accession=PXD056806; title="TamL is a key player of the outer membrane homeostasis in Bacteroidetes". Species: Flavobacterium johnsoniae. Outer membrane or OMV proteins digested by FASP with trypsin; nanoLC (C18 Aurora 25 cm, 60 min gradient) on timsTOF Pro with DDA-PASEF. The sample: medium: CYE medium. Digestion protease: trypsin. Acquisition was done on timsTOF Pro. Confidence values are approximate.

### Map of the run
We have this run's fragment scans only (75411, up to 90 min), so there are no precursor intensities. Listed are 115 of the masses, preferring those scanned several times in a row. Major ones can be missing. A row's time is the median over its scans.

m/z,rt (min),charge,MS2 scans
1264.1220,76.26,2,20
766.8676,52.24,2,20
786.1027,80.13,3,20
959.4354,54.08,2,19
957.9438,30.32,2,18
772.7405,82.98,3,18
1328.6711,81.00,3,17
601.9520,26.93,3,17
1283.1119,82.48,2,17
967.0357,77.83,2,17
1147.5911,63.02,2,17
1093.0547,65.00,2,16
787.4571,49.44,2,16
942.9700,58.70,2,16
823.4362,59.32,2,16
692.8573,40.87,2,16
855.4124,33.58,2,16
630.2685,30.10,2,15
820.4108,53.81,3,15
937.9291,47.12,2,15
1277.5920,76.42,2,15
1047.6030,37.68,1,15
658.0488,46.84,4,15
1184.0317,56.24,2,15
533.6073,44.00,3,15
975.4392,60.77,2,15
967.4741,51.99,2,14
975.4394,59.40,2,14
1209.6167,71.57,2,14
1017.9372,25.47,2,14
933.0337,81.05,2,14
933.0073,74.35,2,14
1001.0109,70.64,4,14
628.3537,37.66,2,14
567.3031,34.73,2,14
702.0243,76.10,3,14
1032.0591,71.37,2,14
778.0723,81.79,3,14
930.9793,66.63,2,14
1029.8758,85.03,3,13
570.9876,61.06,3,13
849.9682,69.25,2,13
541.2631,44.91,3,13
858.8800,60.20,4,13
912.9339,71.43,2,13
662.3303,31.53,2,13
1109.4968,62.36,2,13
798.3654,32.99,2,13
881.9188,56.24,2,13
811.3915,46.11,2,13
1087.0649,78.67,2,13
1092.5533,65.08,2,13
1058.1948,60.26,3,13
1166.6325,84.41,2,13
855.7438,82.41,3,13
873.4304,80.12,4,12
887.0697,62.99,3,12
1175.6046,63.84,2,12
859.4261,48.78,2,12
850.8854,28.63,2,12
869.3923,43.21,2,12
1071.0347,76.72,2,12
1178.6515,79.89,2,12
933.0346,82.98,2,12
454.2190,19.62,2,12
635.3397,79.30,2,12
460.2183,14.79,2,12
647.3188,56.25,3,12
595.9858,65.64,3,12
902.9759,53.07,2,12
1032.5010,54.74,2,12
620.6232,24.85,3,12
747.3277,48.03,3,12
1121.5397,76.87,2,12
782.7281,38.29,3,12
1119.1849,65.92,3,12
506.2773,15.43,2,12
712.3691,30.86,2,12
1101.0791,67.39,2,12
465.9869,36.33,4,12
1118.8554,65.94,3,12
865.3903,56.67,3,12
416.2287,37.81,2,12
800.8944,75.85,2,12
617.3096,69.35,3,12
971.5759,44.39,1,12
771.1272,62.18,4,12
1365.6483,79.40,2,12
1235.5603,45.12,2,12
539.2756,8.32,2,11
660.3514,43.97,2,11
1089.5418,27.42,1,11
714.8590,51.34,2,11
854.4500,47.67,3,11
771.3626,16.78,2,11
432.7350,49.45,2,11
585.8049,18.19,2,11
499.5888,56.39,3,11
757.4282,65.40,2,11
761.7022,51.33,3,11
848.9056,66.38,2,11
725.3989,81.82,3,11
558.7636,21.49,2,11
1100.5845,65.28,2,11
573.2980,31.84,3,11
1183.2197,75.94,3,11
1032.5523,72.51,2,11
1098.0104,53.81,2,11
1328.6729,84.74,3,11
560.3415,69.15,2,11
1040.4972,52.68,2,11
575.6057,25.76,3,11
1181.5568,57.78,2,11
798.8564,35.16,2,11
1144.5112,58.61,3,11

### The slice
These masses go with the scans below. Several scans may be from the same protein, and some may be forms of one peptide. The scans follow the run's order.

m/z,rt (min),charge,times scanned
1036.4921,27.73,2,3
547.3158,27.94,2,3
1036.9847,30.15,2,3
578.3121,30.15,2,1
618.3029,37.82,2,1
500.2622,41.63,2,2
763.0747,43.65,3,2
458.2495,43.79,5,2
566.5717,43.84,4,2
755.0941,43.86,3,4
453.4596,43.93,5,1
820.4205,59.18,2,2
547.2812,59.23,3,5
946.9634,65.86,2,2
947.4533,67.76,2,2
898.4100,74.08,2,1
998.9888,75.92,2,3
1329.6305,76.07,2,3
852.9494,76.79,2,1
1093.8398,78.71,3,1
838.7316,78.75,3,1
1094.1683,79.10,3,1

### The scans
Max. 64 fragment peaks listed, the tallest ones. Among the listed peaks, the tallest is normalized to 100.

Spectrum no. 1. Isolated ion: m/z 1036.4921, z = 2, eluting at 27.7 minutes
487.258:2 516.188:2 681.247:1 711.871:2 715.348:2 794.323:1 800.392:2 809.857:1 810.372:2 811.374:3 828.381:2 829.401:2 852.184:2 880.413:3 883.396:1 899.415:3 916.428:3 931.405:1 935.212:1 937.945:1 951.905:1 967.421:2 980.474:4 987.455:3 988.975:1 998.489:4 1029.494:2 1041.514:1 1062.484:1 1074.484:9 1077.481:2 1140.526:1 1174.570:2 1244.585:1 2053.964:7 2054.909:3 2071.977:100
Annotated peaks:
487.26 → y4
715.35 → y6 +NN
829.40 → y7 +N
916.43 → y8 +S
987.46 → y9 +A
1074.48 → y10 +S
1244.59 → y12 +AV
828.38 → b8
899.42 → b9 +A
998.49 → b10 +V
811.37 → y7-H2O
810.37 → b8-H2O
980.47 → b10-H2O
2071.98 → prec
Top hit: SINGNNDLAVSASNNNTPNR [0.90]
Source protein: TonB-dependent transporter Oar-like beta-barrel domain-containing protein (Fjoh_3841, A5FD66)

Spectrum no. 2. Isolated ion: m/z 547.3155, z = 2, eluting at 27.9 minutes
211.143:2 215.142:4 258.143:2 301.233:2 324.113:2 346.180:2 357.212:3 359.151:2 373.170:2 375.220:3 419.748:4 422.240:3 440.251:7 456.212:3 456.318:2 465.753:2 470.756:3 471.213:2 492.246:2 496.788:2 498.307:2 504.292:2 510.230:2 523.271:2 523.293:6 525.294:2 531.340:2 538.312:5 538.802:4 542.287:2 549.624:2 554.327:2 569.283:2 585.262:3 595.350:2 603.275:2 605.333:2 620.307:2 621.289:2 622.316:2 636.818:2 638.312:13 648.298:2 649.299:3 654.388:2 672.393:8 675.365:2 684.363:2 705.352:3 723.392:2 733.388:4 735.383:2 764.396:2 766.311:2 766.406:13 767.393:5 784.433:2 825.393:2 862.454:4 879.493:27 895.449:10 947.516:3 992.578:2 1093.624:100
Annotated peaks:
422.24 → y3 +FQK
523.29 → y4 +T
638.31 → y5 +D
766.41 → y6 +K
879.49 → y7 +I
440.25 → y7++
992.58 → y8 +L
496.79 → y8++
215.14 → b2 +TL
456.32 → b4 +IK
672.39 → b6 +DT
947.52 → b8 +FQ
258.14 → y2-NH3
620.31 → y5-H2O
621.29 → y5-NH3
862.45 → y7-NH3
554.33 → b5-NH3
654.39 → b6-H2O
465.75 → b8-NH3++
538.31 → prec-H2O++
538.80 → prec-NH3++
1093.62 → prec
357.21 → int IKD
492.25 → int KDTF
Top hit: TLIKDTFQK [0.99]
Source protein: TonB-dependent transporter Oar-like beta-barrel domain-containing protein (Fjoh_3841, A5FD66)

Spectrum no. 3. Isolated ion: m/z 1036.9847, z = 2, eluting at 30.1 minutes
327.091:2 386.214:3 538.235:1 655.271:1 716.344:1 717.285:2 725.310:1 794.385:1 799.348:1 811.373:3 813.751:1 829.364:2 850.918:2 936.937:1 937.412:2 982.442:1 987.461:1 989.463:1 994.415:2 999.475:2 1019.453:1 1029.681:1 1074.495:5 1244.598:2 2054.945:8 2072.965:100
Against scan 1, this peptide measures about 0.99 Da heavier. The peaks in common include scan 1's y9 and y10. Moved by the same mass: that scan's b8 to 829.36, b10 to 999.48.
Annotated peaks:
386.21 → y3 +PNR
987.46 → y9
1074.50 → y10 +S
850.92 → y16++
936.94 → y18++ +N[Deamidated]G
829.36 → b8
999.48 → b10 +AV
1244.60 → b13 +SAS
811.37 → b8-H2O
982.44 → b10-NH3
2072.97 → prec
Top hit: SIN[Deamidated]GNNDLAVSASNNNTPNR [0.60]; or SINGNN[Deamidated]DLAVSASNNNTPNR [0.15]; or SINGN[Deamidated]NDLAVSASNNNTPNR [0.10]
Source protein: TonB-dependent transporter Oar-like beta-barrel domain-containing protein (Fjoh_3841, A5FD66)

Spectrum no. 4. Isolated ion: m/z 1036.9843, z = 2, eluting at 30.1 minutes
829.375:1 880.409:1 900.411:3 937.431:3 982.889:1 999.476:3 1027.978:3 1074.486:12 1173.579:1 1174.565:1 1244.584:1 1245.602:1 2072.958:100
Annotated peaks:
1074.49 → y10
1173.58 → y11 +V
829.38 → b8
900.41 → b9 +A
999.48 → b10 +V
1244.58 → b13 +SAS
1027.98 → prec-H2O++
Top hit: SIN[Deamidated]GNNDLAVSASNNNTPNR [0.40]; or SINGNN[Deamidated]DLAVSASNNNTPNR [0.10]; or SINGN[Deamidated]NDLAVSASNNNTPNR [0.10]
Source protein: TonB-dependent transporter Oar-like beta-barrel domain-containing protein (Fjoh_3841, A5FD66), if the peptide is right

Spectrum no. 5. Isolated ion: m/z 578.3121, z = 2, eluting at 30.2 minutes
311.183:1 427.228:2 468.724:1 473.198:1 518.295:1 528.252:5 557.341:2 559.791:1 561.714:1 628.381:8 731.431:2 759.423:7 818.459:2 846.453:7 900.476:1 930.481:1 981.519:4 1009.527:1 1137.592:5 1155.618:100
Annotated peaks:
528.25 → y4
557.34 → b5
628.38 → b6 +A
759.42 → b7 +M
846.45 → b8 +S
1009.53 → b9 +Y
981.52 → y9-H2O
427.23 → b4-NH3
731.43 → a7
818.46 → a8
1155.62 → prec
Top hit: RTSVLAMSYK [0.99]
Source protein: TonB-dependent transporter Oar-like beta-barrel domain-containing protein (Fjoh_3841, A5FD66)

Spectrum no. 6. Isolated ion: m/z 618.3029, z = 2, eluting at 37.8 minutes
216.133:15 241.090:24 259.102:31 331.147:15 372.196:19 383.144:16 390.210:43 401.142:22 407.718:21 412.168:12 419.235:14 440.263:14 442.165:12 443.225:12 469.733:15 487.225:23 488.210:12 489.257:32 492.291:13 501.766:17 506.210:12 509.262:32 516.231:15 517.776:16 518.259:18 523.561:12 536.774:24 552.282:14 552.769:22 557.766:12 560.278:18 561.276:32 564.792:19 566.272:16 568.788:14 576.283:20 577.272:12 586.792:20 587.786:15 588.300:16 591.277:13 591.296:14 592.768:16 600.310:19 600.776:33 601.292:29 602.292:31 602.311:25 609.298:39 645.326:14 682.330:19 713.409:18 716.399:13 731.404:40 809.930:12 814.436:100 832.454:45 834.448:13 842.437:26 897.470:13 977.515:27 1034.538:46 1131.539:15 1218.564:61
Annotated peaks: no ion series assigned
Top hit: no confident match

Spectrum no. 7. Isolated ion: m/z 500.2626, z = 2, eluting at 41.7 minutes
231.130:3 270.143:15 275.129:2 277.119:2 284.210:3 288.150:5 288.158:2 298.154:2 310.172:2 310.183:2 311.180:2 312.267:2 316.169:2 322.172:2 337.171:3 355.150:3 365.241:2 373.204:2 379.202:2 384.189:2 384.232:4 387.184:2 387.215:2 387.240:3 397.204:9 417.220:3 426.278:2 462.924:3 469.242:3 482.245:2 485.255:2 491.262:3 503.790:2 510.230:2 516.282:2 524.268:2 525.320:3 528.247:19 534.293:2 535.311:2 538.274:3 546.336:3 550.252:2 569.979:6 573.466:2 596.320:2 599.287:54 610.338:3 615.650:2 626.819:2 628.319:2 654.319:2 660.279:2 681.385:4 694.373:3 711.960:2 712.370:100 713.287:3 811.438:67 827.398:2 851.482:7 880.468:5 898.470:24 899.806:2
Annotated peaks:
310.17 → y2 +YK
397.20 → y3 +S
528.25 → y4 +M
599.29 → y5 +A
712.37 → y6 +L
811.44 → y7 +V
898.47 → y8 +S
288.16 → b3 +TSV
379.20 → y3-H2O
880.47 → y8-H2O
270.14 → b3-H2O
491.26 → prec-H2O++
316.17 → int LAM
Top hit: TSVLAMSYK [0.99]
Source protein: TonB-dependent transporter Oar-like beta-barrel domain-containing protein (Fjoh_3841, A5FD66)

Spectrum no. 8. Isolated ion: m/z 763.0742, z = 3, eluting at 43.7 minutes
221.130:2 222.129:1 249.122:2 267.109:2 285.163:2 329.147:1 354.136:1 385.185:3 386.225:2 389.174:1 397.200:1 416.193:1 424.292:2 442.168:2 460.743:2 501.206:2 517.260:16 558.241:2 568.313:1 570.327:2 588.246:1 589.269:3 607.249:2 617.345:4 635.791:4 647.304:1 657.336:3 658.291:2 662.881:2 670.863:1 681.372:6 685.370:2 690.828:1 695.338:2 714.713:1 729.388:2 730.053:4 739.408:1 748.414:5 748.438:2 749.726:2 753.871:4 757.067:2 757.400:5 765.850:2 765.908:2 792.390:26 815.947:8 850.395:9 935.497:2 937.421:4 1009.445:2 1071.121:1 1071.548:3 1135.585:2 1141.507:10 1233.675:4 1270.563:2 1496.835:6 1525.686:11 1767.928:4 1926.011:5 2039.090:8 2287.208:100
Annotated peaks:
695.34 → y6
792.39 → y7 +P
460.74 → y8++ +K
1233.68 → y11 +VTI
617.35 → y11++
815.95 → y15++
1767.93 → y16 +H
1926.01 → y18 +GT
2039.09 → y19 +I
729.39 → y20+++ +F
249.12 → b2 +TF
657.34 → b6
748.41 → b14++
397.20 → b8-H2O++
1135.59 → b11-H2O
739.41 → b14-H2O++
221.13 → a2
757.07 → prec-H2O+++
757.40 → prec-NH3+++
2287.21 → prec
Top hit: TFIGTHPGKDVTIKPGTFNEK [0.90]
Source protein: TonB-dependent transporter Oar-like beta-barrel domain-containing protein (Fjoh_3841, A5FD66)

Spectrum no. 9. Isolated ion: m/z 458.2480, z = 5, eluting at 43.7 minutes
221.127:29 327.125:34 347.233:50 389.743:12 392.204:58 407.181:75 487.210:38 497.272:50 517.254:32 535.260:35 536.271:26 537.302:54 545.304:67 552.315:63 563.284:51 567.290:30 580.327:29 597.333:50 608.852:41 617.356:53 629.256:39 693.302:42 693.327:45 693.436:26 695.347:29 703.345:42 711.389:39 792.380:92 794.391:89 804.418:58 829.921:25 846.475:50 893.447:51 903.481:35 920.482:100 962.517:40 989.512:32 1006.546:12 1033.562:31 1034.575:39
The same neutral mass as scan 8, in a different charge state and at about the same time. Shared peaks include scan 8's y6, y7 and y11++.
Annotated peaks:
695.35 → y6
792.38 → y7 +P
920.48 → y8 +K
1033.56 → y9 +I
617.36 → y11++ +VT
1006.55 → b19++
221.13 → a2
Top hit: TFIGTHPGKDVTIKPGTFNEK [0.90]
Source protein: TonB-dependent transporter Oar-like beta-barrel domain-containing protein (Fjoh_3841, A5FD66)

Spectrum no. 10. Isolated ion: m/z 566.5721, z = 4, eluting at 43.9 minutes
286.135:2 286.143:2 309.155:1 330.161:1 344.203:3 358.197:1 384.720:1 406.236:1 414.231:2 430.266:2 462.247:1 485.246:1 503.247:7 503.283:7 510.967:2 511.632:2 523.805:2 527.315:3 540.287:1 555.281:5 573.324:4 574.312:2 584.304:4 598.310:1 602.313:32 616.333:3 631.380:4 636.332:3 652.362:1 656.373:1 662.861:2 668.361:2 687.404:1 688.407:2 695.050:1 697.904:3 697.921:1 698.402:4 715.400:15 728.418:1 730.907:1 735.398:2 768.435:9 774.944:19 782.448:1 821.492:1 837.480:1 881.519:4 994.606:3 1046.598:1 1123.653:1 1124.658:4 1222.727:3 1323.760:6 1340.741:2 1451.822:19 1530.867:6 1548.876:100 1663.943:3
Annotated peaks:
406.24 → y4
503.28 → y5 +P
631.38 → y6 +K
768.44 → y7 +H
384.72 → y7++
881.52 → y8 +I
994.61 → y9 +I
1123.65 → y10 +E
1222.73 → y11 +V
1323.76 → y12 +T
697.90 → y13++ +A
1451.82 → y14 +G
1548.88 → y15 +P
774.94 → y15++
503.25 → b5
602.31 → b6 +V
715.40 → b7 +L
358.20 → b7++
1530.87 → y15-H2O
584.30 → b6-H2O
462.25 → b10-NH3++
687.40 → a7
286.14 → int GEV
555.28 → int PGATVE
698.40 → y13++ 13C
Top hit: STKGEVLPGATVEIIHKPTGTK [0.99]
Source protein: TonB-dependent transporter Oar-like beta-barrel domain-containing protein (Fjoh_3841, A5FD66)

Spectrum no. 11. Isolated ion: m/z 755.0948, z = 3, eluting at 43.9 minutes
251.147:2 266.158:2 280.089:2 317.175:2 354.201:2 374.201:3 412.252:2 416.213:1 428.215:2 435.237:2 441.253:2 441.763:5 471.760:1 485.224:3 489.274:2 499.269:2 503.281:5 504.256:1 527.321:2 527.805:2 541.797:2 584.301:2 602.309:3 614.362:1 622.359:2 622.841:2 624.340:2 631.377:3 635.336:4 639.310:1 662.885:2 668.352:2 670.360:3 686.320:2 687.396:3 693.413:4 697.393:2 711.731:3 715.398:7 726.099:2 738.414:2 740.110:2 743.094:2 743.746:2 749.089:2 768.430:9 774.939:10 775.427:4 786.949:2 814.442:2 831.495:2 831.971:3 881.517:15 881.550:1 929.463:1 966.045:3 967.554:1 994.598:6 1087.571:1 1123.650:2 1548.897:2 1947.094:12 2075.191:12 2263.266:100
The same neutral mass as scan 10, at another charge and at about the same time. Recurring here: scan 10's y5, y6, y7, y8, y9, y10, y15 and y15++.
Annotated peaks:
503.28 → y5
631.38 → y6 +K
768.43 → y7 +H
881.52 → y8 +I
994.60 → y9 +I
1123.65 → y10 +E
1548.90 → y15
774.94 → y15++
831.50 → y16++ +L
1947.09 → y19 +GEV
2075.19 → y20 +K
374.20 → b4
602.31 → b6 +EV
715.40 → b7 +L
435.24 → b9++ +PG
635.34 → b13++
614.36 → y6-NH3
584.30 → b6-H2O
697.39 → b7-H2O
749.09 → prec-H2O+++
2263.27 → prec
416.21 → int TKGE
Top hit: STKGEVLPGATVEIIHKPTGTK [0.99]
Source protein: TonB-dependent transporter Oar-like beta-barrel domain-containing protein (Fjoh_3841, A5FD66)

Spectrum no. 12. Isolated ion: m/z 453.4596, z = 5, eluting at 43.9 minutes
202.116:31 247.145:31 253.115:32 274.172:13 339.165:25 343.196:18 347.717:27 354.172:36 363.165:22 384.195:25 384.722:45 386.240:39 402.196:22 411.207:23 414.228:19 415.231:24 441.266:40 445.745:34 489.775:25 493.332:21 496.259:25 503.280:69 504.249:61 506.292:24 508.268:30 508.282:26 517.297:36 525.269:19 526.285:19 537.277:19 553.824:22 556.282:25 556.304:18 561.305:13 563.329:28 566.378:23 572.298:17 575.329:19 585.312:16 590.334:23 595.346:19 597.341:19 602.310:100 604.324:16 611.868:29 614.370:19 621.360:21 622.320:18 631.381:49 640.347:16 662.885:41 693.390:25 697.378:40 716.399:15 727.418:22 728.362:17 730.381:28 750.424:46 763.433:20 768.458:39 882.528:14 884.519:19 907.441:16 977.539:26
The same neutral mass as scan 11, in a different charge state and at about the same time. Shared peaks include that scan's b6, y5 and y6.
Annotated peaks:
503.28 → y5
631.38 → y6 +K
384.72 → y7++ +H
441.27 → y8++ +I
611.87 → y11++ +VEI
602.31 → b6
750.42 → y7-H2O
553.82 → y10-NH3++
697.38 → b7-H2O
Top hit: STKGEVLPGATVEIIHKPTGTK [0.90]
Source protein: TonB-dependent transporter Oar-like beta-barrel domain-containing protein (Fjoh_3841, A5FD66)

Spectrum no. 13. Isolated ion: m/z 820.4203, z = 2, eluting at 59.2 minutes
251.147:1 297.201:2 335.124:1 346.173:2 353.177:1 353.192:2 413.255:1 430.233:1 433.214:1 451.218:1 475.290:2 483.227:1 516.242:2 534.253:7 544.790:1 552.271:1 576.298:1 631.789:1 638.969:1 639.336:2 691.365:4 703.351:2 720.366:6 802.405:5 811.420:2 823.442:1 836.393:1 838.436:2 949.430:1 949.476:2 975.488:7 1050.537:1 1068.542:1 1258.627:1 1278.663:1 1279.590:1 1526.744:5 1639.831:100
Annotated peaks:
475.29 → y4
691.37 → y6 +TD
838.44 → y7 +F
975.49 → y8 +H
544.79 → y9++ +L
720.37 → y12++ +YST
1526.74 → y13 +S
451.22 → b4
552.27 → b5 +T
802.41 → b7 +LH
949.48 → b8 +F
1050.54 → b9 +T
1279.59 → b11 +DN
1258.63 → y11-H2O
346.17 → b3-H2O
433.21 → b4-H2O
534.25 → b5-H2O
631.79 → b11-NH3++
811.42 → prec-H2O++
1639.83 → prec
Top hit: LSYSTLHFTDNLTK [0.99]
Source protein: TonB-dependent transporter Oar-like beta-barrel domain-containing protein (Fjoh_3841, A5FD66)

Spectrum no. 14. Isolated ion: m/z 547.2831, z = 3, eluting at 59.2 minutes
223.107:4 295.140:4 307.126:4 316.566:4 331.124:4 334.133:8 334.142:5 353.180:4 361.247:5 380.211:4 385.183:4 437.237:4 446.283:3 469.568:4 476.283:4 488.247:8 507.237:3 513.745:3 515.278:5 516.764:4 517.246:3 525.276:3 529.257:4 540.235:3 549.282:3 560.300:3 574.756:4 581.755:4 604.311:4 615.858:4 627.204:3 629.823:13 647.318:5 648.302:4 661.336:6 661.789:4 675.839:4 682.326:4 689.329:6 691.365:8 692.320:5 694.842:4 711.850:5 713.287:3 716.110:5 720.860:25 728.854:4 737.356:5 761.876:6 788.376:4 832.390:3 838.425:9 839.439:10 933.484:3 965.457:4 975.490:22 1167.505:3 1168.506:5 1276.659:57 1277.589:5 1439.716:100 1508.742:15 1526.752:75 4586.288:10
The same neutral mass as scan 13, at another charge and at about the same time. Shared peaks include that scan's y6, y7, y8 and y13.
Annotated peaks:
361.25 → y3 +LTK
691.37 → y6 +TDN
838.43 → y7 +F
975.49 → y8 +H
488.25 → y8++
1276.66 → y11 +STL
1439.72 → y12 +Y
1526.75 → y13 +S
629.82 → y11-H2O++
711.85 → y12-NH3++
1508.74 → y13-H2O
516.76 → b9-H2O++
331.12 → int TDN
Top hit: LSYSTLHFTDNLTK [0.99]
Source protein: TonB-dependent transporter Oar-like beta-barrel domain-containing protein (Fjoh_3841, A5FD66)

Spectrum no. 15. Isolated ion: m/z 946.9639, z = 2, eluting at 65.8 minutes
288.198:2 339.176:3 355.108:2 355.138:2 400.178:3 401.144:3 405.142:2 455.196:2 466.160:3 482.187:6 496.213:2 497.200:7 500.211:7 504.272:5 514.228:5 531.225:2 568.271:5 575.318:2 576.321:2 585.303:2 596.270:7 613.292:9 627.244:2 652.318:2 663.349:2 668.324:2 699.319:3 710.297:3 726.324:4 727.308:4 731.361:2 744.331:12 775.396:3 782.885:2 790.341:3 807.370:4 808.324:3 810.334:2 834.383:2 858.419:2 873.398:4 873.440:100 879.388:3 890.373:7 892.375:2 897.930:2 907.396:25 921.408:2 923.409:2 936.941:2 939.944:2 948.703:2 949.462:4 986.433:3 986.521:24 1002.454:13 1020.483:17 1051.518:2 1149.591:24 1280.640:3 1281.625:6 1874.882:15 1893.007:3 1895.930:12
Annotated peaks:
288.20 → y2 +IR
504.27 → y4 +SE
575.32 → y5 +A
873.44 → y8 +PNS
986.52 → y9 +I
1149.59 → y10 +Y
1280.64 → y11 +M
500.21 → b5
613.29 → b6 +L
744.33 → b7 +M
907.40 → b8 +Y
1020.48 → b9 +I
596.27 → b6-NH3
726.32 → b7-H2O
727.31 → b7-NH3
890.37 → b8-NH3
1002.45 → b9-H2O
400.18 → int GNDL
Top hit: VNGNDLMYIPNSASEIR [0.99]
Source protein: TonB-dependent transporter Oar-like beta-barrel domain-containing protein (Fjoh_3841, A5FD66)

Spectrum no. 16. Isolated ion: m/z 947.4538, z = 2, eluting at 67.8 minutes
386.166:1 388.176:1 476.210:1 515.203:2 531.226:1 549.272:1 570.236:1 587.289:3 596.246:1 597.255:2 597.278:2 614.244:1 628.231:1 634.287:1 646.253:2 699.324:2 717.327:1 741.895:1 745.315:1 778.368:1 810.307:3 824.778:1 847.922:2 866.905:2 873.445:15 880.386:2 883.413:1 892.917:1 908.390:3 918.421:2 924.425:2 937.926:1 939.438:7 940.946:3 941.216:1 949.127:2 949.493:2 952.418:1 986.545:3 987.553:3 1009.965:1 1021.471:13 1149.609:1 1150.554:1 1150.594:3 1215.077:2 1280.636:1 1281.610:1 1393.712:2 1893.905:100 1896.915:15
Relative to scan 15, this peptide measures about 0.98 Da heavier. Recurring here: scan 15's y8, y10 and y11. Moved by the same mass: that scan's b7 to 745.32, b8 to 908.39, b9 to 1021.47.
Annotated peaks:
873.45 → y8
986.55 → y9 +I
1149.61 → y10 +Y
1280.64 → y11 +M
1393.71 → y12 +L
386.17 → b4
745.32 → b7 +DLM
908.39 → b8 +Y
1021.47 → b9 +I
597.26 → b6-NH3
717.33 → a7
880.39 → a8
1893.91 → prec
987.55 → y9 13C
Top hit: VN[Deamidated]GNDLMYIPNSASEIR [0.75]; or VNGN[Deamidated]DLMYIPNSASEIR [0.15]
Source protein: TonB-dependent transporter Oar-like beta-barrel domain-containing protein (Fjoh_3841, A5FD66)

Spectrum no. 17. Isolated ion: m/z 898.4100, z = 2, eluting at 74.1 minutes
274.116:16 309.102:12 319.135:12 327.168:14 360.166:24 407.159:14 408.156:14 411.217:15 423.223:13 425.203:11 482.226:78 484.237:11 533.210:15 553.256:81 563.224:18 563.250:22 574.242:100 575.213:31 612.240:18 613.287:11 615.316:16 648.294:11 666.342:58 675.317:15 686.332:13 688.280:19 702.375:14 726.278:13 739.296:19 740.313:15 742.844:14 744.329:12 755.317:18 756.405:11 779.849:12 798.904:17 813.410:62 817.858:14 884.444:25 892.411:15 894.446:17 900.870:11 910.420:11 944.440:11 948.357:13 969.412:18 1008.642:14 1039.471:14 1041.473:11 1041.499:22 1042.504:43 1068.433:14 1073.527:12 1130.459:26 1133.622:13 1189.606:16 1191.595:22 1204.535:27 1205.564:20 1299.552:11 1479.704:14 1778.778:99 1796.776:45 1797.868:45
Annotated peaks:
425.20 → y3 +YDK
482.23 → y4 +G
553.26 → y5 +A
666.34 → y6 +I
813.41 → y7 +F
1041.50 → y9 +NN
319.14 → b3 +FGN
755.32 → b6 +SWY
1130.46 → b9 +NNF
910.42 → y8-NH3
574.24 → b5-H2O
Top hit: FGNSWYNNFIAGYDK [0.99]
Source protein: TonB-dependent transporter Oar-like beta-barrel domain-containing protein (Fjoh_3841, A5FD66)

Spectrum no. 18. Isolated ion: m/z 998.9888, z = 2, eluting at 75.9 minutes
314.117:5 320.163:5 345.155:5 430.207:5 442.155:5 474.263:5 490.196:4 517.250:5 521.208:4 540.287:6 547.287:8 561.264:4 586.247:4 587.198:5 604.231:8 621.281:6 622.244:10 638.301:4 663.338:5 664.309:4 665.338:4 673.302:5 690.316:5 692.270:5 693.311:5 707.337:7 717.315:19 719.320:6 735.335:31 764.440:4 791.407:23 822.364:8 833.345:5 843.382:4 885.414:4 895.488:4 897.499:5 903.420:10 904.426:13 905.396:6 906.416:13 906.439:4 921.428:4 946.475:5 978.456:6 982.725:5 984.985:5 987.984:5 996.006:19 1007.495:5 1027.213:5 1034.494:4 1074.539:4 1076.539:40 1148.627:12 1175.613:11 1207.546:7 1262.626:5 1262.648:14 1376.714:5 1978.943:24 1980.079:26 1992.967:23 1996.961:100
Annotated peaks:
547.29 → y5
791.41 → y7 +PF
906.44 → y8 +D
1076.54 → y10 +GL
1175.61 → y11 +V
1262.65 → y12 +S
622.24 → b6
735.34 → b7 +I
822.36 → b8 +S
921.43 → b9 +V
978.46 → b10 +G
442.16 → b5-NH3
604.23 → b6-H2O
717.32 → b7-H2O
903.42 → b9-H2O
707.34 → a7
1996.96 → prec
Top hit: N[Deamidated]GANTYISVGLDPFTQGNK [0.80]; or NGAN[Deamidated]TYISVGLDPFTQGNK [0.05]
Source protein: TonB-dependent transporter Oar-like beta-barrel domain-containing protein (Fjoh_3841, A5FD66)

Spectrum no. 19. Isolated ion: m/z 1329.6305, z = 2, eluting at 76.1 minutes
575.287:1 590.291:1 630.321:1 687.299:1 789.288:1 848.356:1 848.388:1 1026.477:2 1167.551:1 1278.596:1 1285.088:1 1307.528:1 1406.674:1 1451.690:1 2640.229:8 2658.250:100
Annotated peaks:
575.29 → y6
848.39 → y9 +GSE
590.29 → b5
687.30 → y7-NH3
1026.48 → y21-NH3++
2658.25 → prec
Top hit: LNNFTIDGSVFNNGFGLGSESQAGGR [0.60]
Source protein: TonB-dependent transporter Oar-like beta-barrel domain-containing protein (Fjoh_3841, A5FD66), if the peptide is right

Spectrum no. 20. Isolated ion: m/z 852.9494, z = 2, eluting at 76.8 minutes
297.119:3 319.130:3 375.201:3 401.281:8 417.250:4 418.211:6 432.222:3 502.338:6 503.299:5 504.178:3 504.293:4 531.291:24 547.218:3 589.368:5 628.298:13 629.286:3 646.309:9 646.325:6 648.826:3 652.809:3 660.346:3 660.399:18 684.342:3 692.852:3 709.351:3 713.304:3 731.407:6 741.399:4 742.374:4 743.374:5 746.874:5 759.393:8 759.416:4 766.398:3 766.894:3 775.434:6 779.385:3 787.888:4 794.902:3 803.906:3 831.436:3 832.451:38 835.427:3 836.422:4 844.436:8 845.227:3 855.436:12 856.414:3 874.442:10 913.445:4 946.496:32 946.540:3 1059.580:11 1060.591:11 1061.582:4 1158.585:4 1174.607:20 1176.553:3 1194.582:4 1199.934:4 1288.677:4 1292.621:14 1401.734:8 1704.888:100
Annotated peaks:
401.28 → y3 +LLR
502.34 → y4 +T
589.37 → y5 +S
660.40 → y6 +A
775.43 → y7 +D
832.45 → y8 +G
946.50 → y9 +N
1059.58 → y10 +L
1174.61 → y11 +D
1401.73 → y13 +NL
418.21 → b4
531.29 → b5 +L
646.33 → b6 +D
759.39 → b7 +L
692.85 → y13-NH3++
766.40 → y14-NH3++
794.90 → y15-NH3++
628.30 → b6-H2O
629.29 → b6-NH3
741.40 → b7-H2O
742.37 → b7-NH3
855.44 → b8-H2O
856.41 → b8-NH3
913.45 → b9-NH3
503.30 → a5
731.41 → a7
844.44 → prec-NH3++
1704.89 → prec
375.20 → int FNL
432.22 → int GFNL
766.89 → y14-NH3++ 13C
1060.59 → y10 13C
Top hit: VGFNLDLNGDASTLLR [0.99]
Source protein: TonB-dependent transporter Oar-like beta-barrel domain-containing protein (Fjoh_3841, A5FD66)

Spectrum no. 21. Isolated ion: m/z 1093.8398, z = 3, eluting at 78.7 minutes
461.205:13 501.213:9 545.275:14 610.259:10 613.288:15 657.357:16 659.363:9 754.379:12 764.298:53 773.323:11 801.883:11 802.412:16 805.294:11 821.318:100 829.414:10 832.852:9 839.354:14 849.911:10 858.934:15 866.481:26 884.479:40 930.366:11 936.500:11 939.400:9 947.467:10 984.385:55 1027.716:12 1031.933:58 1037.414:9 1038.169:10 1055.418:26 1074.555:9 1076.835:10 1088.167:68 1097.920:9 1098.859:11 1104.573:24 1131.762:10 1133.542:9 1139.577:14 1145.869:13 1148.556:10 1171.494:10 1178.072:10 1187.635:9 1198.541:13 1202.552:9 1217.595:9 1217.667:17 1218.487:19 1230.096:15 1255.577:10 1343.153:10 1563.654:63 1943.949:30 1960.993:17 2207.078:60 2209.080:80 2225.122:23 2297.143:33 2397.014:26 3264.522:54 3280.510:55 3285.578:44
Annotated peaks:
461.21 → y4
764.30 → y7 +GDM
821.32 → y8 +G
984.39 → y9 +Y
1055.42 → y10 +A
1218.49 → y11 +Y
1563.65 → y14 +PFT
839.35 → y15++ +N
1031.93 → y19++
657.36 → b8
884.48 → b10 +NL
1104.57 → b12 +GY
1217.67 → b13 +I
1960.99 → b20
2225.12 → b22 +TY
1037.41 → y10-H2O
773.32 → y14-H2O++
754.38 → b9-NH3
866.48 → b10-H2O
1943.95 → b20-NH3
2207.08 → b22-H2O
1088.17 → prec-NH3+++
Top hit: GLGGATSINLGYIGEQANPFTYAYGGDMNGDR [0.90]
Source protein: TonB-dependent transporter Oar-like beta-barrel domain-containing protein (Fjoh_3841, A5FD66)

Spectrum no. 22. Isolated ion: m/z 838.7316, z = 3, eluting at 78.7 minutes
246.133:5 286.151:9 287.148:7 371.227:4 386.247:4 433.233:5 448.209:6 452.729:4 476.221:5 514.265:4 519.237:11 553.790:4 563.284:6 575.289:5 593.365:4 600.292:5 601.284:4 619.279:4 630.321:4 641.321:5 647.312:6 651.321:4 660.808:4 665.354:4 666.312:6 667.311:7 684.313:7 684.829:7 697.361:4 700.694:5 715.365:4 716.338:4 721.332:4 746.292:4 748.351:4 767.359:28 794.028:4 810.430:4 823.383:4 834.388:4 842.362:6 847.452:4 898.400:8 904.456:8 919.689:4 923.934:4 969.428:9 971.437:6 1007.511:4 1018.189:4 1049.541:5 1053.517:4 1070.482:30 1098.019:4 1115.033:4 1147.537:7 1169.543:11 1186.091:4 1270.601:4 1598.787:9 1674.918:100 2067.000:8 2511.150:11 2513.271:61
Annotated peaks:
448.21 → y4
519.24 → y5 +A
666.31 → y6 +F
767.36 → y7 +T
898.40 → y8 +M
969.43 → y9 +A
1070.48 → y10 +T
1169.54 → y11 +V
1270.60 → y12 +T
1115.03 → y21++
286.15 → b2 +VW
619.28 → b5 +FAD
904.46 → b8 +TAL
1147.54 → b10 +EN
2067.00 → b19
476.22 → y9-H2O++
601.28 → b5-H2O
1598.79 → b15-H2O
Top hit: VWFADTALENPTVTAMTFAN[Deamidated]GEK [0.95]
Source protein: TonB-dependent transporter Oar-like beta-barrel domain-containing protein (Fjoh_3841, A5FD66)

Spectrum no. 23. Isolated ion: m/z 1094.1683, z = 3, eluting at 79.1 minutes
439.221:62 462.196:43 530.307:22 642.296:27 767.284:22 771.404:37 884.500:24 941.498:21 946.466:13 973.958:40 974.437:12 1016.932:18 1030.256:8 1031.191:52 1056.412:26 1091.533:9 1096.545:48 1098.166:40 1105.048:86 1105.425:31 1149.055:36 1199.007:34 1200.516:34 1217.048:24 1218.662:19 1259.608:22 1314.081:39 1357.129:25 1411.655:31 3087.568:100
Annotated peaks:
462.20 → y4
1056.41 → y10
1199.01 → y22++
771.40 → b9
884.50 → b10 +L
941.50 → b11 +G
439.22 → b6-H2O
Top hit: GLGGATSINLGYIGEQANPFTYAYGGDMN[Deamidated]GDR [0.45]; or GLGGATSINLGYIGEQANPFTYAYGGDMNGDR[Deamidated] [0.10]
Source protein: TonB-dependent transporter Oar-like beta-barrel domain-containing protein (Fjoh_3841, A5FD66), if the peptide is right

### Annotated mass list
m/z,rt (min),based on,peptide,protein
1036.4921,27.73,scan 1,SINGNNDLAVSASNNNTPNR,TonB-dependent transporter Oar-like beta-barrel domain-containing protein (A5FD66)
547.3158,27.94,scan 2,TLIKDTFQK,TonB-dependent transporter Oar-like beta-barrel domain-containing protein (A5FD66)
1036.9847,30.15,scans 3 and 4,SIN[Deamidated]GNNDLAVSASNNNTPNR (site uncertain),TonB-dependent transporter Oar-like beta-barrel domain-containing protein (A5FD66)
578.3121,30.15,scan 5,RTSVLAMSYK,TonB-dependent transporter Oar-like beta-barrel domain-containing protein (A5FD66)
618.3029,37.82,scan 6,no label,-
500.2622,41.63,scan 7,TSVLAMSYK,TonB-dependent transporter Oar-like beta-barrel domain-containing protein (A5FD66)
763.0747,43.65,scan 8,TFIGTHPGKDVTIKPGTFNEK,TonB-dependent transporter Oar-like beta-barrel domain-containing protein (A5FD66)
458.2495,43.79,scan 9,TFIGTHPGKDVTIKPGTFNEK,TonB-dependent transporter Oar-like beta-barrel domain-containing protein (A5FD66)
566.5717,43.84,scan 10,STKGEVLPGATVEIIHKPTGTK,TonB-dependent transporter Oar-like beta-barrel domain-containing protein (A5FD66)
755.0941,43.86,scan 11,STKGEVLPGATVEIIHKPTGTK,TonB-dependent transporter Oar-like beta-barrel domain-containing protein (A5FD66)
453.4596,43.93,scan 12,STKGEVLPGATVEIIHKPTGTK,TonB-dependent transporter Oar-like beta-barrel domain-containing protein (A5FD66)
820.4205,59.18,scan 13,LSYSTLHFTDNLTK,TonB-dependent transporter Oar-like beta-barrel domain-containing protein (A5FD66)
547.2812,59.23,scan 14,LSYSTLHFTDNLTK,TonB-dependent transporter Oar-like beta-barrel domain-containing protein (A5FD66)
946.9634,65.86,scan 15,VNGNDLMYIPNSASEIR,TonB-dependent transporter Oar-like beta-barrel domain-containing protein (A5FD66)
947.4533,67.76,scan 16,VN[Deamidated]GNDLMYIPNSASEIR (site uncertain),TonB-dependent transporter Oar-like beta-barrel domain-containing protein (A5FD66)
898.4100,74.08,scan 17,FGNSWYNNFIAGYDK,TonB-dependent transporter Oar-like beta-barrel domain-containing protein (A5FD66)
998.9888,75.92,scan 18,N[Deamidated]GANTYISVGLDPFTQGNK (site uncertain),TonB-dependent transporter Oar-like beta-barrel domain-containing protein (A5FD66)
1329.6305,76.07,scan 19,LNNFTIDGSVFNNGFGLGSESQAGGR (uncertain),"TonB-dependent transporter Oar-like beta-barrel domain-containing protein (A5FD66), if the peptide is right"
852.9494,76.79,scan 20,VGFNLDLNGDASTLLR,TonB-dependent transporter Oar-like beta-barrel domain-containing protein (A5FD66)
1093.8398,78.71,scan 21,GLGGATSINLGYIGEQANPFTYAYGGDMNGDR,TonB-dependent transporter Oar-like beta-barrel domain-containing protein (A5FD66)
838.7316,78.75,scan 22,VWFADTALENPTVTAMTFAN[Deamidated]GEK,TonB-dependent transporter Oar-like beta-barrel domain-containing protein (A5FD66)
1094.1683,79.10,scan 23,GLGGATSINLGYIGEQANPFTYAYGGDMN[Deamidated]GDR (only a guess),"TonB-dependent transporter Oar-like beta-barrel domain-containing protein (A5FD66), if the peptide is right"

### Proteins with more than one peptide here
- Scans 1, 2, 3, 5, 7, 8, 9, 10, 11, 12, 13, 14, 15, 16, 17, 18, 20, 21 and 22: 13 peptides of TonB-dependent transporter Oar-like beta-barrel domain-containing protein (Fjoh_3841, A5FD66). These scans cover residues 31-52, 258-278, 402-411, 432-446, 466-498, 608-630, 647-662, 863-882, 896-944 and 1077-1085 of its 1105 residues. Scans 4, 19 and 23 may belong here too.